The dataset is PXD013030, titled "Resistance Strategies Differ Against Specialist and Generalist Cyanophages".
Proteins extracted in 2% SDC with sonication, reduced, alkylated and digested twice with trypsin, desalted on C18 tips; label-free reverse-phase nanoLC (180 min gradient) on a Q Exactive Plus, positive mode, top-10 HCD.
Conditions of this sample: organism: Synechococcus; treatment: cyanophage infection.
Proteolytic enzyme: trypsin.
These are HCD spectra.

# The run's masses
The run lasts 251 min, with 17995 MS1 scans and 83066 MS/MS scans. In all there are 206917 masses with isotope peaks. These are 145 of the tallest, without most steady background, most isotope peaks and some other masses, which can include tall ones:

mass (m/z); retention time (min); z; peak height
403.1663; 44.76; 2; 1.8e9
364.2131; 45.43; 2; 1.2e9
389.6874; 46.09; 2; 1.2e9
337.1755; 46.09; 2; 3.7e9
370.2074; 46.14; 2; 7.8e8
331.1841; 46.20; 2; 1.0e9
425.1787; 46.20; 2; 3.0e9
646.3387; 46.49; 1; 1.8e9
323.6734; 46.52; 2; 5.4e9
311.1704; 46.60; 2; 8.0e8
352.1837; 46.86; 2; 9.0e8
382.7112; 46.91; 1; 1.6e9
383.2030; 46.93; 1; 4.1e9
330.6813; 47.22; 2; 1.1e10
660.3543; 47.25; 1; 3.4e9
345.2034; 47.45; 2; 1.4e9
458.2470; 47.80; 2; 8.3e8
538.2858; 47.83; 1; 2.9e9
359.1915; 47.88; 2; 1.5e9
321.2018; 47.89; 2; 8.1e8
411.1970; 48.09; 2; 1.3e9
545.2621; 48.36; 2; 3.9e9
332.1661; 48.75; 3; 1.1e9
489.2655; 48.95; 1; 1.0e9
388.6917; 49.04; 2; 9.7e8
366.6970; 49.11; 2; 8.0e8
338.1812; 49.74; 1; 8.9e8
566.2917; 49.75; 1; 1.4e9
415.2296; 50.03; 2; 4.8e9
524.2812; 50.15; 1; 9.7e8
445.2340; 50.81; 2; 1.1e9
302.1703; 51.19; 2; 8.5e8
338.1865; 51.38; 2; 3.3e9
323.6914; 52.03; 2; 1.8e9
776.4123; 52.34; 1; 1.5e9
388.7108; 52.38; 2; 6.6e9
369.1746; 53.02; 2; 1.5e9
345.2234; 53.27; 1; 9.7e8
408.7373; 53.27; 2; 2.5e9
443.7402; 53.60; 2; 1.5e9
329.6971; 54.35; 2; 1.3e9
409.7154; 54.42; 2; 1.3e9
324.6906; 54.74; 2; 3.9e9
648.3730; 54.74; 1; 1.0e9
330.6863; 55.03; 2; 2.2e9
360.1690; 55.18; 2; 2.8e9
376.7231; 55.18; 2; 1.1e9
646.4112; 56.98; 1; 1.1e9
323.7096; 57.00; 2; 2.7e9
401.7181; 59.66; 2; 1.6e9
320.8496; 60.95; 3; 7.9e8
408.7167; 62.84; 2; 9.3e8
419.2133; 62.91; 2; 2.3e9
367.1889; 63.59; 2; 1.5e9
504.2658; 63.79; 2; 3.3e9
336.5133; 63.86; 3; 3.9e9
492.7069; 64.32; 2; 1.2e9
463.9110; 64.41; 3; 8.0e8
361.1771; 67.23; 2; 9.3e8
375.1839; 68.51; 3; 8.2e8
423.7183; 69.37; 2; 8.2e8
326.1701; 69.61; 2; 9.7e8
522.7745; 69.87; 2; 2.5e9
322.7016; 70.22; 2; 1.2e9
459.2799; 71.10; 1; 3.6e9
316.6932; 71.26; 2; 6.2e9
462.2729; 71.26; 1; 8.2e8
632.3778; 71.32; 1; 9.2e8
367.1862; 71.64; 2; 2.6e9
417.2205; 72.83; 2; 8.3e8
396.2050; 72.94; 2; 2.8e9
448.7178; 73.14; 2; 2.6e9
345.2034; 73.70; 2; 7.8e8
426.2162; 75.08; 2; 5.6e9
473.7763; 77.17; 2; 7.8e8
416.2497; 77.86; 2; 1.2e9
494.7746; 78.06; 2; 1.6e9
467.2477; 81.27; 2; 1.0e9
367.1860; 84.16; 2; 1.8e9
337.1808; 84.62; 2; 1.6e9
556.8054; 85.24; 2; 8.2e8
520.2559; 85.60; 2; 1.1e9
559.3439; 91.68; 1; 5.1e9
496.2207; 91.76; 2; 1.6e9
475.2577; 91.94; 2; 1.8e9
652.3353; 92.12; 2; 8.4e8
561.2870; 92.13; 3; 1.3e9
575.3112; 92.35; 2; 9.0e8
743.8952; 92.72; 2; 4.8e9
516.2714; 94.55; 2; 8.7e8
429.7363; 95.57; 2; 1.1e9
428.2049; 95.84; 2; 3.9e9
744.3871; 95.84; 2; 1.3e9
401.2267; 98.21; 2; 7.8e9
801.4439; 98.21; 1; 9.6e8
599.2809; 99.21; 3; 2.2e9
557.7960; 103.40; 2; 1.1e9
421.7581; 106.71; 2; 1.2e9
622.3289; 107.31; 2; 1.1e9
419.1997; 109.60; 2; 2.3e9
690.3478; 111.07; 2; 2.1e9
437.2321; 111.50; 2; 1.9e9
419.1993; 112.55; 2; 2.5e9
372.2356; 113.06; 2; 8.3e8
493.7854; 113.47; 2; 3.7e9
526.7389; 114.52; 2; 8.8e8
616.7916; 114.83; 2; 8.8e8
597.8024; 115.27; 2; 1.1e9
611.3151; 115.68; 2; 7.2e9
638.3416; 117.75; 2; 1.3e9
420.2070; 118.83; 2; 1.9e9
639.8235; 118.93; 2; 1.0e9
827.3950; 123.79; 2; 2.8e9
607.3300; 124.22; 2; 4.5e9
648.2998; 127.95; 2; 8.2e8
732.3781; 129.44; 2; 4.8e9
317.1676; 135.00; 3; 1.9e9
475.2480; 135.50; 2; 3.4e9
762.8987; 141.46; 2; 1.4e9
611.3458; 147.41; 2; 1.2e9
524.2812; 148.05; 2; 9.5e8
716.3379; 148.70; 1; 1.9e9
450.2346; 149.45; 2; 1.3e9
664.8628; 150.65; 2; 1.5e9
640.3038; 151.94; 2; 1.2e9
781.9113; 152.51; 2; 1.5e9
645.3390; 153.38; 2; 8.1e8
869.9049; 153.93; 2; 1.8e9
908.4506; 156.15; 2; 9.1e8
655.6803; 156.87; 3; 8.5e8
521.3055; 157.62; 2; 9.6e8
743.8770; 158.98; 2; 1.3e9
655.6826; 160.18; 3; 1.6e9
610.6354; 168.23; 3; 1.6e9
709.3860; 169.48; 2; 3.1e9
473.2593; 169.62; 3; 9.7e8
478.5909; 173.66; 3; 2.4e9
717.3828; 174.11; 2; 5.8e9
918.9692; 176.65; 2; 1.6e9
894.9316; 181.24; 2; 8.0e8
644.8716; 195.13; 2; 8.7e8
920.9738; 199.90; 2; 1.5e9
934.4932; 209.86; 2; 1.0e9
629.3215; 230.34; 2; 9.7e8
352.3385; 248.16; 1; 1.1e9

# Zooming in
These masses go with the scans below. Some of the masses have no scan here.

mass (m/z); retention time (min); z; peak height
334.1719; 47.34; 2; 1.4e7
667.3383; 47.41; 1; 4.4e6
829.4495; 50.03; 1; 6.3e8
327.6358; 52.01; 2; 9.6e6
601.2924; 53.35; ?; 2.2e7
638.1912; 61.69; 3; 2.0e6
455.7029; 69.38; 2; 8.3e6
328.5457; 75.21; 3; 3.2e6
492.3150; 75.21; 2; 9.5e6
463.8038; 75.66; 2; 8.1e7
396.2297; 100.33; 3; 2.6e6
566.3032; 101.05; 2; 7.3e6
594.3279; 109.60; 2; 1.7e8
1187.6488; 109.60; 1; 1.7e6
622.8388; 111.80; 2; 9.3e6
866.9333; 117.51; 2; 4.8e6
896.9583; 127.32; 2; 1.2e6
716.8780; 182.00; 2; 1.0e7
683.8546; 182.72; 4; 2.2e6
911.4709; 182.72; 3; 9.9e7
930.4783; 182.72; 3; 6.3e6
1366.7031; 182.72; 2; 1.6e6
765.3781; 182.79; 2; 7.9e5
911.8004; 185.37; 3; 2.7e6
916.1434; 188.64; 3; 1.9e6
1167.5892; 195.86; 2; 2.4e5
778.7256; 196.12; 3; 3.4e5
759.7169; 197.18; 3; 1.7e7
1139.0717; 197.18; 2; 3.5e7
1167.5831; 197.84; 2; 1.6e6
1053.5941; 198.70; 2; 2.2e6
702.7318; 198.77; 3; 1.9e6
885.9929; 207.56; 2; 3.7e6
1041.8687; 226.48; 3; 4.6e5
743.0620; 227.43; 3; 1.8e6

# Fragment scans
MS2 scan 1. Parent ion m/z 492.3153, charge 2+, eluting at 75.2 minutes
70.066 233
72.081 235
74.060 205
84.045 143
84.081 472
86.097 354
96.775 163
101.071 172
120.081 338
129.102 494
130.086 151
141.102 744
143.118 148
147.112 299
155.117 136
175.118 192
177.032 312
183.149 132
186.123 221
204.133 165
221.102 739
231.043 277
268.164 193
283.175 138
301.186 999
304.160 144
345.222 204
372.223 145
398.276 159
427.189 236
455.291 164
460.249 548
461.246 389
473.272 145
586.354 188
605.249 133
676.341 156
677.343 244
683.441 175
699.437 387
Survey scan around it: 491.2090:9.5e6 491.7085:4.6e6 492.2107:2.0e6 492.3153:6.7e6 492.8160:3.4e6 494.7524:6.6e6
Leading candidate: (+57.02)-KVILTAPGK
P(correct): 0.90
Peak identities:
70.066 233 P immonium
72.081 235 V immonium
74.060 205 T immonium
84.045 143 ?
84.081 472 K-NH3 immonium
86.097 354 L/I immonium
96.775 163 ?
101.071 172 ?
120.081 338 ?
129.102 494 y1-H2O
130.086 151 y1-NH3
141.102 744 ?
143.118 148 ?
147.112 299 y1
155.117 136 ?
175.118 192 ?
177.032 312 ?
183.149 132 ?
186.123 221 b1
204.133 165 y2
221.102 739 ?
231.043 277 ?
268.164 193 b2-NH3
283.175 138 y3-H2O
301.186 999 y3
304.160 144 ?
345.222 204 ?
372.223 145 y4
398.276 159 b3
427.189 236 ?
455.291 164 ?
460.249 548 ?
461.246 389 ?
473.272 145 y5
586.354 188 y6
605.249 133 ?
676.341 156 ?
677.343 244 ?
683.441 175 b6
699.437 387 y7

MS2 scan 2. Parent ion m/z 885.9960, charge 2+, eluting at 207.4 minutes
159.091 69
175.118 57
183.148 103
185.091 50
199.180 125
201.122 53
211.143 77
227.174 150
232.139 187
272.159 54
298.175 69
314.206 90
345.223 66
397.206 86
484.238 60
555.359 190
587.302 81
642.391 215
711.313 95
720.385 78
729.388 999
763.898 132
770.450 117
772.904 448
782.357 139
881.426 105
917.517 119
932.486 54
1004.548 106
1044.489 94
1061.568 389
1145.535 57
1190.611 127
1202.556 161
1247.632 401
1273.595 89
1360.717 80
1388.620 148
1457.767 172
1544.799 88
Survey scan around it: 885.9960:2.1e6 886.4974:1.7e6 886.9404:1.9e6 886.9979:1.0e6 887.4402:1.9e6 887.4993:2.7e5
Leading candidate: LLSPLGEGSFQSPLLGR
P(correct): 0.90
Peak identities:
159.091 69 ?
175.118 57 y1
183.148 103 PL-CO internal
185.091 50 SP internal
199.180 125 a2
201.122 53 LS internal
211.143 77 PL internal
227.174 150 b2
232.139 187 y2
272.159 54 ?
298.175 69 LSP internal
314.206 90 b3
345.223 66 y3
397.206 86 PLGE internal
484.238 60 ?
555.359 190 y5
587.302 81 y11-NH3++
642.391 215 y6
711.313 95 ?
720.385 78 y14-H2O++
729.388 999 y14++
763.898 132 y15-H2O++
770.450 117 y7
772.904 448 y15++
782.357 139 ?
881.426 105 ?
917.517 119 y8
932.486 54 ?
1004.548 106 y9
1044.489 94 ?
1061.568 389 y10
1145.535 57 ?
1190.611 127 y11
1202.556 161 ?
1247.632 401 y12
1273.595 89 ?
1360.717 80 y13
1388.620 148 ?
1457.767 172 y14
1544.799 88 y15
Likely co-fragmented peptide: ALSIDAGTYVAGFSNMR, 2+, precursor 886.93. Ions: 272.159 (b3) | 782.357 (y7) | 881.426 (y8) | 1044.489 (y9) | 1145.535 (y10) | 1202.556 (y11) | 1273.595 (y12) | 1388.620 (y13)

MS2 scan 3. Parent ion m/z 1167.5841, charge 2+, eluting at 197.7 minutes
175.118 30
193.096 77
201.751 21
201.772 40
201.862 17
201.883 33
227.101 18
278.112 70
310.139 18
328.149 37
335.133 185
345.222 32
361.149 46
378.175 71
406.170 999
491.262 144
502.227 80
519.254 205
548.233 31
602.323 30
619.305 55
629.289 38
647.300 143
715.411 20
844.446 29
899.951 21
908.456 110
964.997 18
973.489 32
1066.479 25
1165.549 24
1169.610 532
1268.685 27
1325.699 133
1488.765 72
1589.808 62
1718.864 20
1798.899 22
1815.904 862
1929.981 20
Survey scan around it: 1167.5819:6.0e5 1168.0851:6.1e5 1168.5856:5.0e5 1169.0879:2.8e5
Leading candidate: (+57.02)-YGGAIPETYGVPVEEIQEGIR
P(correct): 0.70
Peak identities:
175.118 30 y1
193.096 77 a1
201.751 21 ?
201.772 40 ?
201.862 17 ?
201.883 33 ?
227.101 18 PE internal
278.112 70 b2
310.139 18 PET-H2O internal
328.149 37 PET internal
335.133 185 b3
345.222 32 y3
361.149 46 ?
378.175 71 a4
406.170 999 b4
491.262 144 a5
502.227 80 ?
519.254 205 b5
548.233 31 PETYG internal
602.323 30 y5
619.305 55 ?
629.289 38 ?
647.300 143 PETYGV internal
715.411 20 y6
844.446 29 y7
899.951 21 ?
908.456 110 y16++
964.997 18 y17++
973.489 32 y8
1066.479 25 b10
1165.549 24 b11
1169.610 532 y10
1268.685 27 y11
1325.699 133 y12
1488.765 72 y13
1589.808 62 y14
1718.864 20 y15
1798.899 22 ?
1815.904 862 y16
1929.981 20 ?

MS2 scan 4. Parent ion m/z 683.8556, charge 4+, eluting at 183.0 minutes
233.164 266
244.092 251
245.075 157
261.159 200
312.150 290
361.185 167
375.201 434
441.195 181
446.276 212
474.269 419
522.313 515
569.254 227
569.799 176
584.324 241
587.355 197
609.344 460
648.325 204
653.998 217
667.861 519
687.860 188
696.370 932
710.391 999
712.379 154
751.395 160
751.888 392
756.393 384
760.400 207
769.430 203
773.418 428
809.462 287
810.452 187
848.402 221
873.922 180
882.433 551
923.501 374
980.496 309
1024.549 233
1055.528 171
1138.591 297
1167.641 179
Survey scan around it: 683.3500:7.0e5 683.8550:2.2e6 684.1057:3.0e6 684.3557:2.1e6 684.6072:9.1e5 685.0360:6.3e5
Leading candidate: IFNVLGEPVDEQGPVNTNVTSPIHR
P(correct): 0.99
Peak identities:
233.164 266 a2
244.092 251 ?
245.075 157 DE internal
261.159 200 b2
312.150 290 ?
361.185 167 FNV internal
375.201 434 b3
441.195 181 EPVD internal
446.276 212 a4
474.269 419 b4
522.313 515 y4
569.254 227 PVDEQ internal
569.799 176 y10++
584.324 241 ?
587.355 197 b5
609.344 460 y5
648.325 204 ?
653.998 217 y18+++
667.861 519 y12++
687.860 188 y13-NH3++
696.370 932 y13++
710.391 999 y6
712.379 154 ?
751.395 160 y14-H2O++
751.888 392 y14-NH3++
756.393 384 b7-NH3
760.400 207 y14++
769.430 203 ?
773.418 428 b7
809.462 287 y7
810.452 187 ?
848.402 221 ?
873.922 180 y16-NH3++
882.433 551 y16++
923.501 374 y8
980.496 309 y18++
1024.549 233 y9
1055.528 171 ?
1138.591 297 y10
1167.641 179 ?

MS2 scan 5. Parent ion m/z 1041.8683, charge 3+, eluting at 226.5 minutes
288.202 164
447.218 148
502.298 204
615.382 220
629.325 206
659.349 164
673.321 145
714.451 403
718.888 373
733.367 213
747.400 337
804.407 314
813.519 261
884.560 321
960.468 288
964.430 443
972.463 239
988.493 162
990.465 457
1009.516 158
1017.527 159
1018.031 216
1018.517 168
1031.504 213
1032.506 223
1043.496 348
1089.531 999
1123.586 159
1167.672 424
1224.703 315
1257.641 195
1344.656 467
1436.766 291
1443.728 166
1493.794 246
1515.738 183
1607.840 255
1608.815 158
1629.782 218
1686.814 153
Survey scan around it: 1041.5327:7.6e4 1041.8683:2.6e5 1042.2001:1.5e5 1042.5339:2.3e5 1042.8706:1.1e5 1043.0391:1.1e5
Leading candidate: VSYFHVAGEVPDTINGPDGPDAAVVIDVLR via the M+1 peak
P(correct): 0.99
Peak identities:
288.202 164 y2
447.218 148 ?
502.298 204 y4
615.382 220 y5
629.325 206 ?
659.349 164 ?
673.321 145 ?
714.451 403 y6
718.888 373 y14++
733.367 213 b6
747.400 337 y15++
804.407 314 b7
813.519 261 y7
884.560 321 y8
960.468 288 ?
964.430 443 ?
972.463 239 b9-H2O
988.493 162 ?
990.465 457 b9
1009.516 158 ?
1017.527 159 y20++
1018.031 216 y20++ M+1
1018.517 168 ?
1031.504 213 ?
1032.506 223 ?
1043.496 348 ?
1089.531 999 b10
1123.586 159 ?
1167.672 424 y11
1224.703 315 y12
1257.641 195 ?
1344.656 467 ?
1436.766 291 y14
1443.728 166 ?
1493.794 246 y15
1515.738 183 b14
1607.840 255 y16
1608.815 158 ?
1629.782 218 b15
1686.814 153 b16

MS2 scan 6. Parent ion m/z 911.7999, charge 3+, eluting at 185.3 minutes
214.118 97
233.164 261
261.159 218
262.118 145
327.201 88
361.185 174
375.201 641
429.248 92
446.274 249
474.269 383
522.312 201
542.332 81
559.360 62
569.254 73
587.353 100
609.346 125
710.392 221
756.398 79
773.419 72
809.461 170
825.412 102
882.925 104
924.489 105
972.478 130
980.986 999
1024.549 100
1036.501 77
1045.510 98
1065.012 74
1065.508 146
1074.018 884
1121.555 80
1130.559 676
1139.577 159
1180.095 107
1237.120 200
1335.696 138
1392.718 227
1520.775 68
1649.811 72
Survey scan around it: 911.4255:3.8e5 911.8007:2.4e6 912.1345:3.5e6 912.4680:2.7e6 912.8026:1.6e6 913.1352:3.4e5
Compared with scan 4, the neutral mass is about 0.98 Da heavier. Recurring here: scan 4's b4, b5, b7, y4, y5, y6, y7 and y9. Moved by the same mass, divided by the ion's charge: scan 4's y10 to 1139.577, y16++ to 882.925, y18++ to 980.986.
Leading candidate: IFNVLGEPVDEQGPVN(+0.98)TNVTSPIHR
P(correct): 0.55
Could also be: IFNVLGEPVDEQGPVNTN(+0.98)VTSPIHR 0.45
Peak identities (top candidate):
214.118 97 NV internal
233.164 261 a2
261.159 218 b2
262.118 145 FN internal
327.201 88 NVL internal
361.185 174 FNV internal
375.201 641 b3
429.248 92 ?
446.274 249 a4
474.269 383 b4
522.312 201 y4
542.332 81 ?
559.360 62 a5
569.254 73 PVDEQ internal
587.353 100 b5
609.346 125 y5
710.392 221 y6
756.398 79 ?
773.419 72 b7
809.461 170 y7
825.412 102 y15++
882.925 104 y16++
924.489 105 ?
972.478 130 y18-NH3++
980.986 999 y18++
1024.549 100 y9
1036.501 77 y19-H2O++
1045.510 98 y19++
1065.012 74 y20-H2O++
1065.508 146 y20-NH3++
1074.018 884 y20++
1121.555 80 y10-H2O
1130.559 676 y21++
1139.577 159 y10
1180.095 107 y22++
1237.120 200 y23++
1335.696 138 y12
1392.718 227 y13
1520.775 68 y14
1649.811 72 y15

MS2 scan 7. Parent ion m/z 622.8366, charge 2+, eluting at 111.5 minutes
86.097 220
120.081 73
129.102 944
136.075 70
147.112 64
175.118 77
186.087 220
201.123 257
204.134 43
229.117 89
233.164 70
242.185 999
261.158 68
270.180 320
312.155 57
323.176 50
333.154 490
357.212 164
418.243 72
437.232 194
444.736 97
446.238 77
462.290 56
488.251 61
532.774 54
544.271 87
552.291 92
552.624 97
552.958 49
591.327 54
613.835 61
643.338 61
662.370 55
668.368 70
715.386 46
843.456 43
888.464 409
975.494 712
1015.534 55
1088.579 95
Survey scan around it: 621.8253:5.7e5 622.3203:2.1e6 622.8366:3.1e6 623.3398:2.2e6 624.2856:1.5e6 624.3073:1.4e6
Leading candidate: (+57.02)-VLSPEAETTLK
P(correct): 0.85
Peak identities:
86.097 220 L/I immonium
120.081 73 ?
129.102 944 a1
136.075 70 ?
147.112 64 y1
175.118 77 ?
186.087 220 ?
201.123 257 LS internal
204.134 43 ?
229.117 89 ?
233.164 70 ?
242.185 999 a2
261.158 68 ?
270.180 320 b2
312.155 57 ?
323.176 50 y6-NH3++
333.154 490 ?
357.212 164 b3
418.243 72 ?
437.232 194 ?
444.736 97 y8++
446.238 77 ?
462.290 56 y4
488.251 61 y9++
532.774 54 ?
544.271 87 ?
552.291 92 ?
552.624 97 ?
552.958 49 ?
591.327 54 y5
613.835 61 parent-H2O++
643.338 61 ?
662.370 55 y6
668.368 70 ?
715.386 46 ?
843.456 43 ?
888.464 409 y8
975.494 712 y9
1015.534 55 ?
1088.579 95 y10

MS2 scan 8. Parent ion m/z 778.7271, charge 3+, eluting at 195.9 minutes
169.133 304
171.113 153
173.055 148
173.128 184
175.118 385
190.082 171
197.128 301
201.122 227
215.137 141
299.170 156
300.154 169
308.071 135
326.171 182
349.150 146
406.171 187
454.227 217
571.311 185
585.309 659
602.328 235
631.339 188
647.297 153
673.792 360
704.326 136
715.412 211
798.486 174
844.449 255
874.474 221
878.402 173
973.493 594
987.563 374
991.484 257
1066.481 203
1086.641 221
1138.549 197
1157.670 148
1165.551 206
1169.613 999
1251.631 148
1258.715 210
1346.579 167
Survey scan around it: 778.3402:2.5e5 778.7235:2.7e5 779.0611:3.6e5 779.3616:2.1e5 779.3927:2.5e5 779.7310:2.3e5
Leading candidate: (+57.02)-YGGAIPETYGVPVEEIQEGIR
P(correct): 0.20
Could also be: YGGAIPE(+57.02)TYGVPVEEIQEGIR 0.10
Peak identities (top candidate):
169.133 304 ?
171.113 153 ?
173.055 148 ?
173.128 184 ?
175.118 385 y1
190.082 171 ?
197.128 301 ?
201.122 227 ?
215.137 141 ?
299.170 156 GGAI internal
300.154 169 EGI internal
308.071 135 ?
326.171 182 PVE internal
349.150 146 ?
406.171 187 b4
454.227 217 ?
571.311 185 ?
585.309 659 y10++
602.328 235 y5
631.339 188 ?
647.297 153 PETYGV internal
673.792 360 ?
704.326 136 ?
715.412 211 y6
798.486 174 ?
844.449 255 y7
874.474 221 ?
878.402 173 ?
973.493 594 y8
987.563 374 ?
991.484 257 ?
1066.481 203 b10
1086.641 221 ?
1138.549 197 ?
1157.670 148 ?
1165.551 206 b11
1169.613 999 y10
1251.631 148 ?
1258.715 210 ?
1346.579 167 ?

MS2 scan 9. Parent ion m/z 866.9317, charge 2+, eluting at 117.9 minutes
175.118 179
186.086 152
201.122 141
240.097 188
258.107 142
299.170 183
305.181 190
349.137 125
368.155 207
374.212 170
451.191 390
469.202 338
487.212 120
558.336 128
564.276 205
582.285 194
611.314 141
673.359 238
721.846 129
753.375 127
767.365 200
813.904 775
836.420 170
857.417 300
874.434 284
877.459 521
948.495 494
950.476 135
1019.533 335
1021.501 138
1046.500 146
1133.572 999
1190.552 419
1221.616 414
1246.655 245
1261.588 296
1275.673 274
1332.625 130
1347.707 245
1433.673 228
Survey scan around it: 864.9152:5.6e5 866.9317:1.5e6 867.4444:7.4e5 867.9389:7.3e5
Leading candidate: EQQTINAAGEATTLSAK
P(correct): 0.90
Peak identities:
175.118 179 ?
186.086 152 NA internal
201.122 141 y2-NH3
240.097 188 b2-H2O
258.107 142 b2
299.170 183 INA internal
305.181 190 y3
349.137 125 ?
368.155 207 b3-H2O
374.212 170 ?
451.191 390 ?
469.202 338 b4-H2O
487.212 120 b4
558.336 128 ?
564.276 205 ?
582.285 194 b5-H2O
611.314 141 ?
673.359 238 ?
721.846 129 ?
753.375 127 ?
767.365 200 b7-H2O
813.904 775 ?
836.420 170 ?
857.417 300 ?
874.434 284 ?
877.459 521 y9
948.495 494 y10
950.476 135 ?
1019.533 335 y11
1021.501 138 ?
1046.500 146 ?
1133.572 999 y12
1190.552 419 ?
1221.616 414 ?
1246.655 245 y13
1261.588 296 ?
1275.673 274 ?
1332.625 130 ?
1347.707 245 y14
1433.673 228 ?

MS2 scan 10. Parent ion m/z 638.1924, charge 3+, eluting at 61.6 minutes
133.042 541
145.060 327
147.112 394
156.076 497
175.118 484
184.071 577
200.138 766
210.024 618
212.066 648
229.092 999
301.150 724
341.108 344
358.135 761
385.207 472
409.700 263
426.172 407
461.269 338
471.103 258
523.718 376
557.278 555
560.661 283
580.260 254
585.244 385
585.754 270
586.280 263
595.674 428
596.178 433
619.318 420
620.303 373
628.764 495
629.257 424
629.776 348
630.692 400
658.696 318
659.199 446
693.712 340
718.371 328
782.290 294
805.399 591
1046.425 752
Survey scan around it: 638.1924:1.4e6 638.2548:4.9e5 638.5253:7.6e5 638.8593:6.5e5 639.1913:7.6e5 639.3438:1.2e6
Leading candidate: unidentified

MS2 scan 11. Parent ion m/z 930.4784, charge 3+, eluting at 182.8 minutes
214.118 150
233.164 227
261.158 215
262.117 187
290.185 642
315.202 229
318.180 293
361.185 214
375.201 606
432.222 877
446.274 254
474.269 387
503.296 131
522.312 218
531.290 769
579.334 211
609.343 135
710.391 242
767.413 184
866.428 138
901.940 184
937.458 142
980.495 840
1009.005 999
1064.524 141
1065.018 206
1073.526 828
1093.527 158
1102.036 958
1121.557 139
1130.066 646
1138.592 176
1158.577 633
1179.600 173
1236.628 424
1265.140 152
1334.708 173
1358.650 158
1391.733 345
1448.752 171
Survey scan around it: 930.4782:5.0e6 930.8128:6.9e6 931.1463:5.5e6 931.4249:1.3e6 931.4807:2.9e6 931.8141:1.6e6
Leading candidate: (+57.02)-IFNVLGEPVDEQGPVNTNVTSPIHR
P(correct): 0.10
Could also be: IFNVLGEPVDE(+57.02)QGPVNTNVTSPIHR 0.05; IFNVLGE(+57.02)PVDEQGPVNTNVTSPIHR 0.05; IFNVLGEPVD(+57.02)EQGPVNTNVTSPIHR 0.05
Peak identities (top candidate):
214.118 150 NV internal
233.164 227 ?
261.158 215 ?
262.117 187 FN internal
290.185 642 a2
315.202 229 ?
318.180 293 b2
361.185 214 FNV internal
375.201 606 ?
432.222 877 b3
446.274 254 ?
474.269 387 FNVL internal
503.296 131 a4
522.312 218 y4
531.290 769 b4
579.334 211 ?
609.343 135 y5
710.391 242 y6
767.413 184 ?
866.428 138 ?
901.940 184 ?
937.458 142 ?
980.495 840 y18++
1009.005 999 ?
1064.524 141 y20-H2O++
1065.018 206 y20-NH3++
1073.526 828 y20++
1093.527 158 ?
1102.036 958 ?
1121.557 139 y10-NH3
1130.066 646 y21++
1138.592 176 y10
1158.577 633 ?
1179.600 173 y22++
1236.628 424 y23++
1265.140 152 ?
1334.708 173 y12
1358.650 158 ?
1391.733 345 y13
1448.752 171 ?

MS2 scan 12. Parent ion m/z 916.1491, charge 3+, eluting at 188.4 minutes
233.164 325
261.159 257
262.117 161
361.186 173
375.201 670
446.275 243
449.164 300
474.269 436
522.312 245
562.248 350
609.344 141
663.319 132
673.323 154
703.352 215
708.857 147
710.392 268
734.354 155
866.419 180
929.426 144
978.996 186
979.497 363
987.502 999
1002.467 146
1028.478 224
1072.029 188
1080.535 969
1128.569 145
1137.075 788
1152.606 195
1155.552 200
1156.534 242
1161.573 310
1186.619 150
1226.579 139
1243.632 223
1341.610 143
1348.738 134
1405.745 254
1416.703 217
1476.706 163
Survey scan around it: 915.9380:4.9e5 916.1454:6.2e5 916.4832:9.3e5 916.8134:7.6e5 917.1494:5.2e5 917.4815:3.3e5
Leading candidate: unidentified

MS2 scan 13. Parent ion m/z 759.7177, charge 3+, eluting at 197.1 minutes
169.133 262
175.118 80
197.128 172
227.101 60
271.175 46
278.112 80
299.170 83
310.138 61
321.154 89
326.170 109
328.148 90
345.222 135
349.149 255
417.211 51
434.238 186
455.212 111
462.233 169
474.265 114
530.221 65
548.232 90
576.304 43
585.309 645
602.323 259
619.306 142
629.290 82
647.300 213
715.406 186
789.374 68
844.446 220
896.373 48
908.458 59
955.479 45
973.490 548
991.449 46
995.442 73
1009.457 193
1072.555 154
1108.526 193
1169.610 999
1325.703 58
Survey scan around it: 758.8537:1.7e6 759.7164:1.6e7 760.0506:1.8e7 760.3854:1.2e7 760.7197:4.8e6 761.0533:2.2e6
Leading candidate: YGGAIPETYGVPVEEIQEGIR
P(correct): 0.99
Peak identities:
169.133 262 VP-CO internal
175.118 80 y1
197.128 172 VP internal
227.101 60 PE internal
271.175 46 y2-NH3
278.112 80 b3
299.170 83 GGAI internal
310.138 61 PET-H2O internal
321.154 89 a4
326.170 109 PVE internal
328.148 90 PET internal
345.222 135 y3
349.149 255 b4
417.211 51 YGVP internal
434.238 186 a5
455.212 111 PVEE internal
462.233 169 b5
474.265 114 y4
530.221 65 ?
548.232 90 PETYG internal
576.304 43 y10-H2O++
585.309 645 y10++
602.323 259 y5
619.306 142 ?
629.290 82 ?
647.300 213 PETYGV internal
715.406 186 y6
789.374 68 b8
844.446 220 y7
896.373 48 ?
908.458 59 y16++
955.479 45 y8-H2O
973.490 548 y8
991.449 46 b10-H2O
995.442 73 ?
1009.457 193 b10
1072.555 154 y9
1108.526 193 b11
1169.610 999 y10
1325.703 58 y12

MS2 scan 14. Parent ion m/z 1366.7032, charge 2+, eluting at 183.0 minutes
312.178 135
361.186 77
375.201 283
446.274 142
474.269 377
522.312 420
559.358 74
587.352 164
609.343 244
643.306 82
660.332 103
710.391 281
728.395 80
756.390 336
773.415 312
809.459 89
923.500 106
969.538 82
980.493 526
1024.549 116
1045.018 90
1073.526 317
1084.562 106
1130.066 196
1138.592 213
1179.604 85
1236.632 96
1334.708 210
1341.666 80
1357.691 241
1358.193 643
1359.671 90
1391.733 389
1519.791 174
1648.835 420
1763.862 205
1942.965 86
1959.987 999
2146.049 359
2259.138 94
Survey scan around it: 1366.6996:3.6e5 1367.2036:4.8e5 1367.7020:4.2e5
The same neutral mass as scan 4, in a different charge state and at about the same time. Recurring here: that scan's y4, y5, y6, y7, y8, y9, y10 and y18++.
Leading candidate: IFNVLGEPVDEQGPVNTNVTSPIHR
P(correct): 0.99
Peak identities:
312.178 135 y2
361.186 77 FNV internal
375.201 283 b3
446.274 142 a4
474.269 377 b4
522.312 420 y4
559.358 74 a5
587.352 164 b5
609.343 244 y5
643.306 82 ?
660.332 103 ?
710.391 281 y6
728.395 80 ?
756.390 336 b7-NH3
773.415 312 b7
809.459 89 y7
923.500 106 y8
969.538 82 b9
980.493 526 y18++
1024.549 116 y9
1045.018 90 y19++
1073.526 317 y20++
1084.562 106 b10
1130.066 196 y21++
1138.592 213 y10
1179.604 85 y22++
1236.632 96 y23++
1334.708 210 y12
1341.666 80 b12
1357.691 241 parent-H2O++
1358.193 643 parent-NH3++
1359.671 90 ?
1391.733 389 y13
1519.791 174 y14
1648.835 420 y15
1763.862 205 y16
1942.965 86 y18-NH3
1959.987 999 y18
2146.049 359 y20
2259.138 94 y21

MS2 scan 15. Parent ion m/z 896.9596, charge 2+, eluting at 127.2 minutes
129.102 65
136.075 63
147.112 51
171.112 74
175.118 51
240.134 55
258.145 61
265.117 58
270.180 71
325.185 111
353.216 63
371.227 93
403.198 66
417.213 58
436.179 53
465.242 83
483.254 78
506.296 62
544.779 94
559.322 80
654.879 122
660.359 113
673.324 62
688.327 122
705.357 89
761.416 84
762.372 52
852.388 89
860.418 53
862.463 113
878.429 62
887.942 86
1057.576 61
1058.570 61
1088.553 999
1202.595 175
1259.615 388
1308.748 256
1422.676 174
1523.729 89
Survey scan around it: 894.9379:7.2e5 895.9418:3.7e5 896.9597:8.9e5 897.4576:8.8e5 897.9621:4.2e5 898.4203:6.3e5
Leading candidate: IGVTYGNPETTTGGNALK
P(correct): 0.99
Peak identities:
129.102 65 y1-H2O
136.075 63 Y immonium
147.112 51 y1
171.112 74 b2
175.118 51 ?
240.134 55 GVT-H2O internal
258.145 61 GVT internal
265.117 58 TY internal
270.180 71 b3
325.185 111 ?
353.216 63 b4-H2O
371.227 93 b4
403.198 66 ?
417.213 58 ?
436.179 53 TYGN internal
465.242 83 ?
483.254 78 ?
506.296 62 ?
544.779 94 y11++
559.322 80 y6
654.879 122 ?
660.359 113 y7
673.324 62 ?
688.327 122 b7-NH3
705.357 89 b7
761.416 84 y8
762.372 52 y15++
852.388 89 ?
860.418 53 ?
862.463 113 y9
878.429 62 ?
887.942 86 parent-H2O++
1057.576 61 ?
1058.570 61 ?
1088.553 999 y11
1202.595 175 y12
1259.615 388 y13
1308.748 256 ?
1422.676 174 y14
1523.729 89 y15

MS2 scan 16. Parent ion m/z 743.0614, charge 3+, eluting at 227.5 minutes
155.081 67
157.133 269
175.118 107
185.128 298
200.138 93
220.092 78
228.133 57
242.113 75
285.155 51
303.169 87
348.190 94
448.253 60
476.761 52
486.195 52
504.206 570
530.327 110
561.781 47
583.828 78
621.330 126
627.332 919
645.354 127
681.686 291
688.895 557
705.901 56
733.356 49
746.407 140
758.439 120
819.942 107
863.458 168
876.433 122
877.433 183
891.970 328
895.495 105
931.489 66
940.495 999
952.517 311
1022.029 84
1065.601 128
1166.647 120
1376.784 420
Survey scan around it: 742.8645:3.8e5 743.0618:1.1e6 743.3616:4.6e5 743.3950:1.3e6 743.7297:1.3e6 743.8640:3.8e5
Leading candidate: ALYPGSFDPLTLGHLDLIER
P(correct): 0.50
Could also be: AIYPGSFDPITLGHLDIIER 0.50
Peak identities (top candidate):
155.081 67 PG internal
157.133 269 a2
175.118 107 y1
185.128 298 b2
200.138 93 ?
220.092 78 ?
228.133 57 ?
242.113 75 PGS internal
285.155 51 ?
303.169 87 ?
348.190 94 b3
448.253 60 y7++
476.761 52 y8++
486.195 52 ?
504.206 570 PGSFD internal
530.327 110 y4
561.781 47 ?
583.828 78 y10++
621.330 126 ?
627.332 919 y17+++
645.354 127 y5
681.686 291 y18+++
688.895 557 y12++
705.901 56 ?
733.356 49 ?
746.407 140 y13++
758.439 120 y6
819.942 107 y14++
863.458 168 y15++
876.433 122 ?
877.433 183 ?
891.970 328 y16++
895.495 105 y7
931.489 66 y17-H2O++
940.495 999 y17++
952.517 311 y8
1022.029 84 y18++
1065.601 128 y9
1166.647 120 y10
1376.784 420 y12

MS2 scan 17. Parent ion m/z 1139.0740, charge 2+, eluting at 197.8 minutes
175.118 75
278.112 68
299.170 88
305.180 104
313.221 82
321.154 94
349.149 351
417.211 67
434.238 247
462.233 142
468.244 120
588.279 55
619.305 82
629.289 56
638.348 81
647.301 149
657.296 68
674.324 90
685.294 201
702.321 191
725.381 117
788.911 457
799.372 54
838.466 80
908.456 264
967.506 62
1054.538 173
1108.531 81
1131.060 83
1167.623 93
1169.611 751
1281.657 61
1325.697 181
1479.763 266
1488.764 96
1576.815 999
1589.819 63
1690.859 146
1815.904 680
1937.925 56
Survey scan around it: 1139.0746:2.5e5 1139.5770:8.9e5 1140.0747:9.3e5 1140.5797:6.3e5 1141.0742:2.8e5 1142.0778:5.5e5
Same neutral mass as scan 13, at another charge. Recurring here: scan 13's b3, b4, b5, b11, y1, y10, y12 and y16++.
Leading candidate: YGGAIPETYGVPVEEIQEGIR
P(correct): 0.90
Peak identities:
175.118 75 y1
278.112 68 b3
299.170 88 GGAI internal
305.180 104 ?
313.221 82 ?
321.154 94 a4
349.149 351 b4
417.211 67 YGVP internal
434.238 247 a5
462.233 142 b5
468.244 120 ?
588.279 55 ?
619.305 82 ?
629.289 56 ?
638.348 81 ?
647.301 149 PETYGV internal
657.296 68 ?
674.324 90 ?
685.294 201 ?
702.321 191 ?
725.381 117 ?
788.911 457 ?
799.372 54 ?
838.466 80 ?
908.456 264 y16++
967.506 62 ?
1054.538 173 ?
1108.531 81 b11
1131.060 83 ?
1167.623 93 ?
1169.611 751 y10
1281.657 61 ?
1325.697 181 y12
1479.763 266 ?
1488.764 96 y13
1576.815 999 ?
1589.819 63 y14
1690.859 146 ?
1815.904 680 y16
1937.925 56 ?

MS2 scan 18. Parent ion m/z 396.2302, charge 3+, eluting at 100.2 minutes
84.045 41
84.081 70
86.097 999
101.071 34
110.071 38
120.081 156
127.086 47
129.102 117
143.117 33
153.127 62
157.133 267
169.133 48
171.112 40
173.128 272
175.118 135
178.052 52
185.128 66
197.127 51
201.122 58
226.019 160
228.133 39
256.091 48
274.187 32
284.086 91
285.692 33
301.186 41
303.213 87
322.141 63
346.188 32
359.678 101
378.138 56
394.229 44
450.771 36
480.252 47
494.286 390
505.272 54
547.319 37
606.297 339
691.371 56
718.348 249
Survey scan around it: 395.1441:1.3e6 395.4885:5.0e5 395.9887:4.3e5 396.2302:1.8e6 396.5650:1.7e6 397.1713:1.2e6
Leading candidate: PTALLSVSDKR
P(correct): 0.35
Peak identities:
84.045 41 ?
84.081 70 K-NH3 immonium
86.097 999 L/I immonium
101.071 34 ?
110.071 38 ?
120.081 156 ?
127.086 47 ?
129.102 117 ?
143.117 33 ?
153.127 62 ?
157.133 267 ?
169.133 48 ?
171.112 40 a2
173.128 272 ?
175.118 135 y1
178.052 52 ?
185.128 66 ?
197.127 51 ?
201.122 58 ?
226.019 160 ?
228.133 39 ?
256.091 48 ?
274.187 32 ?
284.086 91 ?
285.692 33 ?
301.186 41 ?
303.213 87 y2
322.141 63 ?
346.188 32 y6++
359.678 101 ?
378.138 56 ?
394.229 44 ?
450.771 36 ?
480.252 47 ?
494.286 390 ?
505.272 54 y4
547.319 37 ?
606.297 339 ?
691.371 56 y6
718.348 249 ?

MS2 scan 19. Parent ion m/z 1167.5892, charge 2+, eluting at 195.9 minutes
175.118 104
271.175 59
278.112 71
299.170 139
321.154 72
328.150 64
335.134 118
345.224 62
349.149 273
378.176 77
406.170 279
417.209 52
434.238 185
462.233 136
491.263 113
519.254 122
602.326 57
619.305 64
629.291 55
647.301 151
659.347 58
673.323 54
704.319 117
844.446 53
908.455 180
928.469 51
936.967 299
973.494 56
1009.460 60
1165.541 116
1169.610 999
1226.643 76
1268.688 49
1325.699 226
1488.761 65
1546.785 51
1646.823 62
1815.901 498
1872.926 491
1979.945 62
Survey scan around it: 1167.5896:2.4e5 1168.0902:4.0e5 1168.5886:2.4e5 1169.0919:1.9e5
Against scan 17, this peptide measures about 57.03 Da heavier. Shared peaks include that scan's y1, y10, y12, y13, y16 and y16++. Moved by the same mass: that scan's b3 to 335.134, b4 to 406.170, b5 to 519.254, b11 to 1165.541.
Leading candidate: (+57.02)-YGGAIPETYGVPVEEIQEGIR
P(correct): 0.65
Peak identities:
175.118 104 y1
271.175 59 y2-NH3
278.112 71 b2
299.170 139 GGAI internal
321.154 72 ?
328.150 64 PET internal
335.134 118 b3
345.224 62 y3
349.149 273 ?
378.176 77 a4
406.170 279 b4
417.209 52 YGVP internal
434.238 185 ?
462.233 136 ?
491.263 113 ?
519.254 122 b5
602.326 57 y5
619.305 64 ?
629.291 55 ?
647.301 151 PETYGV internal
659.347 58 ?
673.323 54 ?
704.319 117 ?
844.446 53 y7
908.455 180 y16++
928.469 51 ?
936.967 299 ?
973.494 56 y8
1009.460 60 b9
1165.541 116 b11
1169.610 999 y10
1226.643 76 ?
1268.688 49 y11
1325.699 226 y12
1488.761 65 y13
1546.785 51 ?
1646.823 62 ?
1815.901 498 y16
1872.926 491 ?
1979.945 62 ?

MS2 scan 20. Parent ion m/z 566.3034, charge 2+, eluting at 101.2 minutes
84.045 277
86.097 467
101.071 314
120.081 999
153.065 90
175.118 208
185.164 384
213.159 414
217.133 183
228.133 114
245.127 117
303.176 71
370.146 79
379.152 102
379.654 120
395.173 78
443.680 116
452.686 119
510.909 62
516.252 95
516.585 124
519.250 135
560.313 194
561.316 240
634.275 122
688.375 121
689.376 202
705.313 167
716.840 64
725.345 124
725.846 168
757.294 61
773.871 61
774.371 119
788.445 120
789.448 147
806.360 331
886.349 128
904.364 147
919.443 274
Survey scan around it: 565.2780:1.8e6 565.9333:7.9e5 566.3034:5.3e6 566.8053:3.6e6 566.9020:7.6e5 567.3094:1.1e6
Leading candidate: VLLTADAGTDR
P(correct): 0.99
Peak identities:
84.045 277 ?
86.097 467 L/I immonium
101.071 314 ?
120.081 999 ?
153.065 90 ?
175.118 208 y1
185.164 384 a2
213.159 414 b2
217.133 183 ?
228.133 114 ?
245.127 117 ?
303.176 71 ?
370.146 79 ?
379.152 102 ?
379.654 120 ?
395.173 78 y8-NH3++
443.680 116 ?
452.686 119 ?
510.909 62 ?
516.252 95 ?
516.585 124 ?
519.250 135 y5
560.313 194 ?
561.316 240 ?
634.275 122 y6
688.375 121 ?
689.376 202 ?
705.313 167 y7
716.840 64 ?
725.345 124 ?
725.846 168 ?
757.294 61 ?
773.871 61 ?
774.371 119 ?
788.445 120 ?
789.448 147 ?
806.360 331 y8
886.349 128 ?
904.364 147 ?
919.443 274 y9

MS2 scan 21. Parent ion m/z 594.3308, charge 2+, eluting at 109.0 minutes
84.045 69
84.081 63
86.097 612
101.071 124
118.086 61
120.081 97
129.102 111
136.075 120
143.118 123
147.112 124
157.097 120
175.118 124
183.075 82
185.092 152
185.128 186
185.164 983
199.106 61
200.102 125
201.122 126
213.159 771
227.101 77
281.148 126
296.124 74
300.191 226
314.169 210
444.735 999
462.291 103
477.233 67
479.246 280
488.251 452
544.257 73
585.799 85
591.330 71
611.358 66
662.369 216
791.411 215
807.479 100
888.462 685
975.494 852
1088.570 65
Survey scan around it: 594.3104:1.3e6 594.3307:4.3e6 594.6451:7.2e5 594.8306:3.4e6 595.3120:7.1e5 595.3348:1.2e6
Relative to scan 7, this peptide measures about 57.01 Da lighter. Recurring here: that scan's y4, y5, y6, y8, y8++, y9, y9++ and y10.
Leading candidate: VLSPEAETTLK
P(correct): 0.99
Peak identities:
84.045 69 E-H2O immonium
84.081 63 K-NH3 immonium
86.097 612 L/I immonium
101.071 124 ?
118.086 61 ?
120.081 97 ?
129.102 111 y1-H2O
136.075 120 ?
143.118 123 ?
147.112 124 y1
157.097 120 SP-CO internal
175.118 124 ?
183.075 82 ?
185.092 152 SP internal
185.128 186 ?
185.164 983 a2
199.106 61 PE-CO internal
200.102 125 ?
201.122 126 LS internal
213.159 771 b2
227.101 77 PE internal
281.148 126 ?
296.124 74 ?
300.191 226 b3
314.169 210 ?
444.735 999 y8++
462.291 103 y4
477.233 67 ?
479.246 280 y9-H2O++
488.251 452 y9++
544.257 73 ?
585.799 85 ?
591.330 71 y5
611.358 66 ?
662.369 216 y6
791.411 215 y7
807.479 100 ?
888.462 685 y8
975.494 852 y9
1088.570 65 y10

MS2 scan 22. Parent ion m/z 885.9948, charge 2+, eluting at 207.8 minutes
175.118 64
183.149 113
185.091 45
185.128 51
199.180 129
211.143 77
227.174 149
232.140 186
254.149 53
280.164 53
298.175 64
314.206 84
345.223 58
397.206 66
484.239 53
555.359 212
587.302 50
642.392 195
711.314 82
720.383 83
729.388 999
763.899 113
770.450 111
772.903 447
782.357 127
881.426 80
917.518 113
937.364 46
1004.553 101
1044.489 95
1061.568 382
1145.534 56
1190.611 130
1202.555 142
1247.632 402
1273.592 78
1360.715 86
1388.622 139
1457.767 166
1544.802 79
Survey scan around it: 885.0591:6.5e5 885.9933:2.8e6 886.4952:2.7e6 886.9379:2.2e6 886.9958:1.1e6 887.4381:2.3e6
The same precursor as scan 2 and at about the same time. Recurring here: scan 2's y10, y11, y12, y13, y14, y14++, y15 and y15++.
Leading candidate: LLSPLGEGSFQSPLLGR
P(correct): 0.90
Peak identities:
175.118 64 y1
183.149 113 PL-CO internal
185.091 45 SP internal
185.128 51 ?
199.180 129 a2
211.143 77 PL internal
227.174 149 b2
232.140 186 y2
254.149 53 ?
280.164 53 LSP-H2O internal
298.175 64 LSP internal
314.206 84 b3
345.223 58 y3
397.206 66 PLGE internal
484.239 53 ?
555.359 212 y5
587.302 50 y11-NH3++
642.392 195 y6
711.314 82 ?
720.383 83 y14-H2O++
729.388 999 y14++
763.899 113 y15-H2O++
770.450 111 y7
772.903 447 y15++
782.357 127 ?
881.426 80 ?
917.518 113 y8
937.364 46 ?
1004.553 101 y9
1044.489 95 ?
1061.568 382 y10
1145.534 56 ?
1190.611 130 y11
1202.555 142 ?
1247.632 402 y12
1273.592 78 ?
1360.715 86 y13
1388.622 139 ?
1457.767 166 y14
1544.802 79 y15
Likely co-fragmented peptide: ALSIDAGTYVAGFSNMR, 2+, precursor 886.94. Ions: 185.128 (b2) | 782.357 (y7) | 881.426 (y8) | 1044.489 (y9) | 1145.534 (y10) | 1202.555 (y11) | 1273.592 (y12) | 1388.622 (y13)

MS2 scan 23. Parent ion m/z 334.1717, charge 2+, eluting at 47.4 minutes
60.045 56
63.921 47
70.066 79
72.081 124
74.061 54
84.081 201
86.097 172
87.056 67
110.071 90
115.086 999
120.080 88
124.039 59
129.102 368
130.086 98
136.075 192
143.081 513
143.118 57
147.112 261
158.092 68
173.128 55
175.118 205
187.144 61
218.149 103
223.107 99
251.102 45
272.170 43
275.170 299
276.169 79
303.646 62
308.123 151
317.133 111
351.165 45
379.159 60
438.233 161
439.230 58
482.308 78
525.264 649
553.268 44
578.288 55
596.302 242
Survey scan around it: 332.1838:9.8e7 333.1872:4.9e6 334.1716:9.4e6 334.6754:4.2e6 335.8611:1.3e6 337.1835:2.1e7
Leading candidate: AASYGAK
P(correct): 0.90
Peak identities:
60.045 56 S immonium
63.921 47 ?
70.066 79 ?
72.081 124 ?
74.061 54 ?
84.081 201 K-NH3 immonium
86.097 172 ?
87.056 67 ?
110.071 90 ?
115.086 999 a2
120.080 88 ?
124.039 59 ?
129.102 368 y1-H2O
130.086 98 y1-NH3
136.075 192 Y immonium
143.081 513 b2
143.118 57 ?
147.112 261 y1
158.092 68 ?
173.128 55 ?
175.118 205 ?
187.144 61 ?
218.149 103 y2
223.107 99 SY-CO internal
251.102 45 SY internal
272.170 43 ?
275.170 299 y3
276.169 79 ?
303.646 62 ?
308.123 151 SYG internal
317.133 111 ?
351.165 45 ?
379.159 60 ASYG internal
438.233 161 y4
439.230 58 ?
482.308 78 ?
525.264 649 y5
553.268 44 ?
578.288 55 y6-H2O
596.302 242 y6

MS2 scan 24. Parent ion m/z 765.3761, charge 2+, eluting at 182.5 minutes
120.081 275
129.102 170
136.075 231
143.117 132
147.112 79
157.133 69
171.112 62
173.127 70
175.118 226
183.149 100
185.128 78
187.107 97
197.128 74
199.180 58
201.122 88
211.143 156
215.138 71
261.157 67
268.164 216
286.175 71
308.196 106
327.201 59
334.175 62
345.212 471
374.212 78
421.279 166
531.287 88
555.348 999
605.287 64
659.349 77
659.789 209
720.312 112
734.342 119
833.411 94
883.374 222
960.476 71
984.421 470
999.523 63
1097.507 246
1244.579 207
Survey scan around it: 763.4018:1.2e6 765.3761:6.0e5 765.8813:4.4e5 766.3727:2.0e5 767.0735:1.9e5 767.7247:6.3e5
Leading candidate: VSVFLTYDDDLSR
P(correct): 0.99
Peak identities:
120.081 275 F immonium
129.102 170 ?
136.075 231 Y immonium
143.117 132 ?
147.112 79 ?
157.133 69 ?
171.112 62 ?
173.127 70 ?
175.118 226 y1
183.149 100 ?
185.128 78 ?
187.107 97 b2
197.128 74 ?
199.180 58 ?
201.122 88 ?
211.143 156 ?
215.138 71 ?
261.157 67 ?
268.164 216 b3-H2O
286.175 71 b3
308.196 106 ?
327.201 59 ?
334.175 62 SVF internal
345.212 471 ?
374.212 78 ?
421.279 166 ?
531.287 88 ?
555.348 999 ?
605.287 64 y5
659.349 77 ?
659.789 209 ?
720.312 112 y6
734.342 119 ?
833.411 94 ?
883.374 222 y7
960.476 71 ?
984.421 470 y8
999.523 63 ?
1097.507 246 y9
1244.579 207 y10

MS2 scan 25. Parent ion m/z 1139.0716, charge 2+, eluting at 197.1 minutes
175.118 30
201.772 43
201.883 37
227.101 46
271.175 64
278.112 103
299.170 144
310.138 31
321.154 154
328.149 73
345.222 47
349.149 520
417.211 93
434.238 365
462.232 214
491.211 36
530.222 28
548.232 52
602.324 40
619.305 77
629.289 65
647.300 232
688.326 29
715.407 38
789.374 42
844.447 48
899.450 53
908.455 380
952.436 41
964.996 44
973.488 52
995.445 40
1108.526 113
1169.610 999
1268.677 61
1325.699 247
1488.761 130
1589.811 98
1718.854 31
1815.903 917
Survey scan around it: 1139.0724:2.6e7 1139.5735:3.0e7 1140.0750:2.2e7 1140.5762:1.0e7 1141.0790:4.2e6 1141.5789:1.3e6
Same neutral mass as scan 13, at another charge and at about the same time. The peaks in common include that scan's y3, y5, y6, y7, y8, y10, y12 and y16++.
Leading candidate: YGGAIPETYGVPVEEIQEGIR
P(correct): 0.99
Peak identities:
175.118 30 y1
201.772 43 ?
201.883 37 ?
227.101 46 PE internal
271.175 64 y2-NH3
278.112 103 b3
299.170 144 GGAI internal
310.138 31 PET-H2O internal
321.154 154 a4
328.149 73 PET internal
345.222 47 y3
349.149 520 b4
417.211 93 YGVP internal
434.238 365 a5
462.232 214 b5
491.211 36 PETY internal
530.222 28 ?
548.232 52 PETYG internal
602.324 40 y5
619.305 77 ?
629.289 65 ?
647.300 232 PETYGV internal
688.326 29 b7
715.407 38 y6
789.374 42 b8
844.447 48 y7
899.450 53 y16-H2O++
908.455 380 y16++
952.436 41 b9
964.996 44 y17++
973.488 52 y8
995.445 40 ?
1108.526 113 b11
1169.610 999 y10
1268.677 61 y11
1325.699 247 y12
1488.761 130 y13
1589.811 98 y14
1718.854 31 y15
1815.903 917 y16

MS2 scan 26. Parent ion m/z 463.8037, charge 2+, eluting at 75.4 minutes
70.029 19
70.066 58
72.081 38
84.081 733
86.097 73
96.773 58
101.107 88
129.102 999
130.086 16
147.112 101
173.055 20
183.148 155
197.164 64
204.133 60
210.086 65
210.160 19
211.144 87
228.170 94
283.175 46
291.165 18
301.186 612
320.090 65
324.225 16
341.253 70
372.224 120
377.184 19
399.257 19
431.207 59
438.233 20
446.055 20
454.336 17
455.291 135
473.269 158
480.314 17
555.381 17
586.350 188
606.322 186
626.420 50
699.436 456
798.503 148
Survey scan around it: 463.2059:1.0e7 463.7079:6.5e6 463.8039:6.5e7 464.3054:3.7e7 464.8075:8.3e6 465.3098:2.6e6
Compared with scan 1, this peptide measures about 57.02 Da lighter. Recurring here: that scan's y1, y2, y3, y4, y5, y6 and y7. Shifted by that mass: scan 1's b3 to 341.253, b6 to 626.420.
Leading candidate: KVILTAPGK
P(correct): 0.85
Could also be: KVLITAPGK 0.10
Peak identities (top candidate):
70.029 19 ?
70.066 58 P immonium
72.081 38 V immonium
84.081 733 K-NH3 immonium
86.097 73 L/I immonium
96.773 58 ?
101.107 88 a1
129.102 999 y1-H2O
130.086 16 y1-NH3
147.112 101 y1
173.055 20 ?
183.148 155 ?
197.164 64 ?
204.133 60 y2
210.086 65 ?
210.160 19 b2-H2O
211.144 87 b2-NH3
228.170 94 b2
283.175 46 y3-H2O
291.165 18 ?
301.186 612 y3
320.090 65 ?
324.225 16 b3-NH3
341.253 70 b3
372.224 120 y4
377.184 19 ?
399.257 19 ILTA internal
431.207 59 ?
438.233 20 ?
446.055 20 ?
454.336 17 b4
455.291 135 parent-NH3++
473.269 158 y5
480.314 17 ?
555.381 17 b5
586.350 188 y6
606.322 186 ?
626.420 50 b6
699.436 456 y7
798.503 148 y8

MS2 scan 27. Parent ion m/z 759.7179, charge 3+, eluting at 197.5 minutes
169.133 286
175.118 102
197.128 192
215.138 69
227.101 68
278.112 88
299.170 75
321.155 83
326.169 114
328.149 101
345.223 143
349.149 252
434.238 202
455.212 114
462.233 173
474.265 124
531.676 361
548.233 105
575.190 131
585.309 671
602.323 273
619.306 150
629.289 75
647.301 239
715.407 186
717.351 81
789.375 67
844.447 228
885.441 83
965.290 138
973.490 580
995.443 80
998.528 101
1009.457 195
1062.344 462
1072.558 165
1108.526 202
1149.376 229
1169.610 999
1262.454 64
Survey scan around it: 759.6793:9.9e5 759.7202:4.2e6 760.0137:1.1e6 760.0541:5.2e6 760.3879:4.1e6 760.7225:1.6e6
Same precursor as scan 13 and at about the same time. Recurring here: that scan's y4, y5, y6, y7, y8, y9, y10 and y10++.
Leading candidate: YGGAIPETYGVPVEEIQEGIR
P(correct): 0.99
Peak identities:
169.133 286 VP-CO internal
175.118 102 y1
197.128 192 VP internal
215.138 69 ?
227.101 68 PE internal
278.112 88 b3
299.170 75 GGAI internal
321.155 83 a4
326.169 114 PVE internal
328.149 101 PET internal
345.223 143 y3
349.149 252 b4
434.238 202 a5
455.212 114 PVEE internal
462.233 173 b5
474.265 124 y4
531.676 361 ?
548.233 105 PETYG internal
575.190 131 ?
585.309 671 y10++
602.323 273 y5
619.306 150 ?
629.289 75 ?
647.301 239 PETYGV internal
715.407 186 y6
717.351 81 ?
789.375 67 b8
844.447 228 y7
885.441 83 ?
965.290 138 ?
973.490 580 y8
995.443 80 ?
998.528 101 ?
1009.457 195 b10
1062.344 462 ?
1072.558 165 y9
1108.526 202 b11
1149.376 229 ?
1169.610 999 y10
1262.454 64 ?

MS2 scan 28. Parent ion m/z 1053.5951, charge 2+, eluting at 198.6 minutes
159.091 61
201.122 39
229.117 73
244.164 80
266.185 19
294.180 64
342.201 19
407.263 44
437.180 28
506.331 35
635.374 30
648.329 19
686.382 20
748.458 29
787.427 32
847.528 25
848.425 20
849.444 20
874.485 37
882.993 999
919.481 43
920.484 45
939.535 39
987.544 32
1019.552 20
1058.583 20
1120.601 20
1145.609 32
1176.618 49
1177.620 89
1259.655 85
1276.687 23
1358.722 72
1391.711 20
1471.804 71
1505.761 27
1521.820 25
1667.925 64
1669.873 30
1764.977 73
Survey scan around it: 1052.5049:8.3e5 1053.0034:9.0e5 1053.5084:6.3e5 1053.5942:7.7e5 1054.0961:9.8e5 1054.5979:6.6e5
Leading candidate: EVLPPVLVNSASLTGSGQLPK
P(correct): 0.99
Peak identities:
159.091 61 ?
201.122 39 a2
229.117 73 b2
244.164 80 y2
266.185 19 ?
294.180 64 PPV internal
342.201 19 b3
407.263 44 VLPP internal
437.180 28 ?
506.331 35 PPVLV internal
635.374 30 b6
648.329 19 ?
686.382 20 y7
748.458 29 b7
787.427 32 y8
847.528 25 b8
848.425 20 ?
849.444 20 ?
874.485 37 y18-NH3++
882.993 999 y18++
919.481 43 ?
920.484 45 ?
939.535 39 y19++
987.544 32 y10
1019.552 20 ?
1058.583 20 y11
1120.601 20 ?
1145.609 32 y12
1176.618 49 ?
1177.620 89 ?
1259.655 85 y13
1276.687 23 ?
1358.722 72 y14
1391.711 20 ?
1471.804 71 y15
1505.761 27 ?
1521.820 25 ?
1667.925 64 y17
1669.873 30 ?
1764.977 73 y18

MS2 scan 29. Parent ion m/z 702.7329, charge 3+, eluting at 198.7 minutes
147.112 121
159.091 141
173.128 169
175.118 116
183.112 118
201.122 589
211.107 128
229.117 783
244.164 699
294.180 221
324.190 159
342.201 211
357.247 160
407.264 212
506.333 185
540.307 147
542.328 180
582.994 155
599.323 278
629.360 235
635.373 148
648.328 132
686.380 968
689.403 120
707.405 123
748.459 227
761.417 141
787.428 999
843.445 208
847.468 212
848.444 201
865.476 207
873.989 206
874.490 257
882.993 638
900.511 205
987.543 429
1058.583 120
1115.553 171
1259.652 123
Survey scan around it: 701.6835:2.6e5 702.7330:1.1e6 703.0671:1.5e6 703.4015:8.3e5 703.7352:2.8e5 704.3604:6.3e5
Same neutral mass as scan 28, at another charge and at about the same time. The peaks in common include that scan's b7, y2, y7, y8, y10, y11, y13 and y18++.
Leading candidate: EVLPPVLVNSASLTGSGQLPK
P(correct): 0.99
Peak identities:
147.112 121 y1
159.091 141 ?
173.128 169 ?
175.118 116 ?
183.112 118 ?
201.122 589 a2
211.107 128 b2-H2O
229.117 783 b2
244.164 699 y2
294.180 221 PPV internal
324.190 159 b3-H2O
342.201 211 b3
357.247 160 y3
407.264 212 VLPP internal
506.333 185 PPVLV internal
540.307 147 ?
542.328 180 y5
582.994 155 ?
599.323 278 ?
629.360 235 y6
635.373 148 b6
648.328 132 ?
686.380 968 y7
689.403 120 ?
707.405 123 ?
748.459 227 b7
761.417 141 ?
787.428 999 y8
843.445 208 ?
847.468 212 ?
848.444 201 ?
865.476 207 ?
873.989 206 y18-H2O++
874.490 257 y18-H2O++ M+1
882.993 638 y18++
900.511 205 y9
987.543 429 y10
1058.583 120 y11
1115.553 171 ?
1259.652 123 y13

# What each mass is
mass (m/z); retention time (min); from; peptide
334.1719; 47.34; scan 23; AASYGAK
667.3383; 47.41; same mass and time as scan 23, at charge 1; AASYGAK
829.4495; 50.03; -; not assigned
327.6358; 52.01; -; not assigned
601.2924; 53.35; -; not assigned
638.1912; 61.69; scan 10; not assigned
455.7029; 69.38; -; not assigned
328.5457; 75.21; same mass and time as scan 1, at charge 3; (+57.02)-KVILTAPGK
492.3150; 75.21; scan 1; (+57.02)-KVILTAPGK
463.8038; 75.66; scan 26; KVILTAPGK
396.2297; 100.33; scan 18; PTALLSVSDKR (only a guess)
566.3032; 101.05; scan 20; VLLTADAGTDR
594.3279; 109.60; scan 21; VLSPEAETTLK
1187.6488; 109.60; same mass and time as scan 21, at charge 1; VLSPEAETTLK
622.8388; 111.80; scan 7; (+57.02)-VLSPEAETTLK
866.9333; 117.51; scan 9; EQQTINAAGEATTLSAK
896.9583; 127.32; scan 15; IGVTYGNPETTTGGNALK
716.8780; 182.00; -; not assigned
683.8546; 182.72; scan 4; IFNVLGEPVDEQGPVNTNVTSPIHR
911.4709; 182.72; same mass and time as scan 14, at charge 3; IFNVLGEPVDEQGPVNTNVTSPIHR
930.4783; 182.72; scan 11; (+57.02)-IFNVLGEPVDEQGPVNTNVTSPIHR (only a guess)
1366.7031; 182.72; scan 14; IFNVLGEPVDEQGPVNTNVTSPIHR
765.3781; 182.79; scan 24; VSVFLTYDDDLSR
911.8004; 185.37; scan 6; IFNVLGEPVDEQGPVN(+0.98)TNVTSPIHR (site uncertain)
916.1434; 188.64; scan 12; not assigned
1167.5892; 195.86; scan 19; (+57.02)-YGGAIPETYGVPVEEIQEGIR (uncertain)
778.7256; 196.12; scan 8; (+57.02)-YGGAIPETYGVPVEEIQEGIR (only a guess)
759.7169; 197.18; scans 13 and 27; YGGAIPETYGVPVEEIQEGIR
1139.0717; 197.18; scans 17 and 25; YGGAIPETYGVPVEEIQEGIR
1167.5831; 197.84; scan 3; (+57.02)-YGGAIPETYGVPVEEIQEGIR (uncertain)
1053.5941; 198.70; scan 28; EVLPPVLVNSASLTGSGQLPK
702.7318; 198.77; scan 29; EVLPPVLVNSASLTGSGQLPK
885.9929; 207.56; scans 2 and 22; LLSPLGEGSFQSPLLGR
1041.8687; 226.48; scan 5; VSYFHVAGEVPDTINGPDGPDAAVVIDVLR via the M+1 peak
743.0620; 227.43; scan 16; ALYPGSFDPLTLGHLDLIER (I or L uncertain)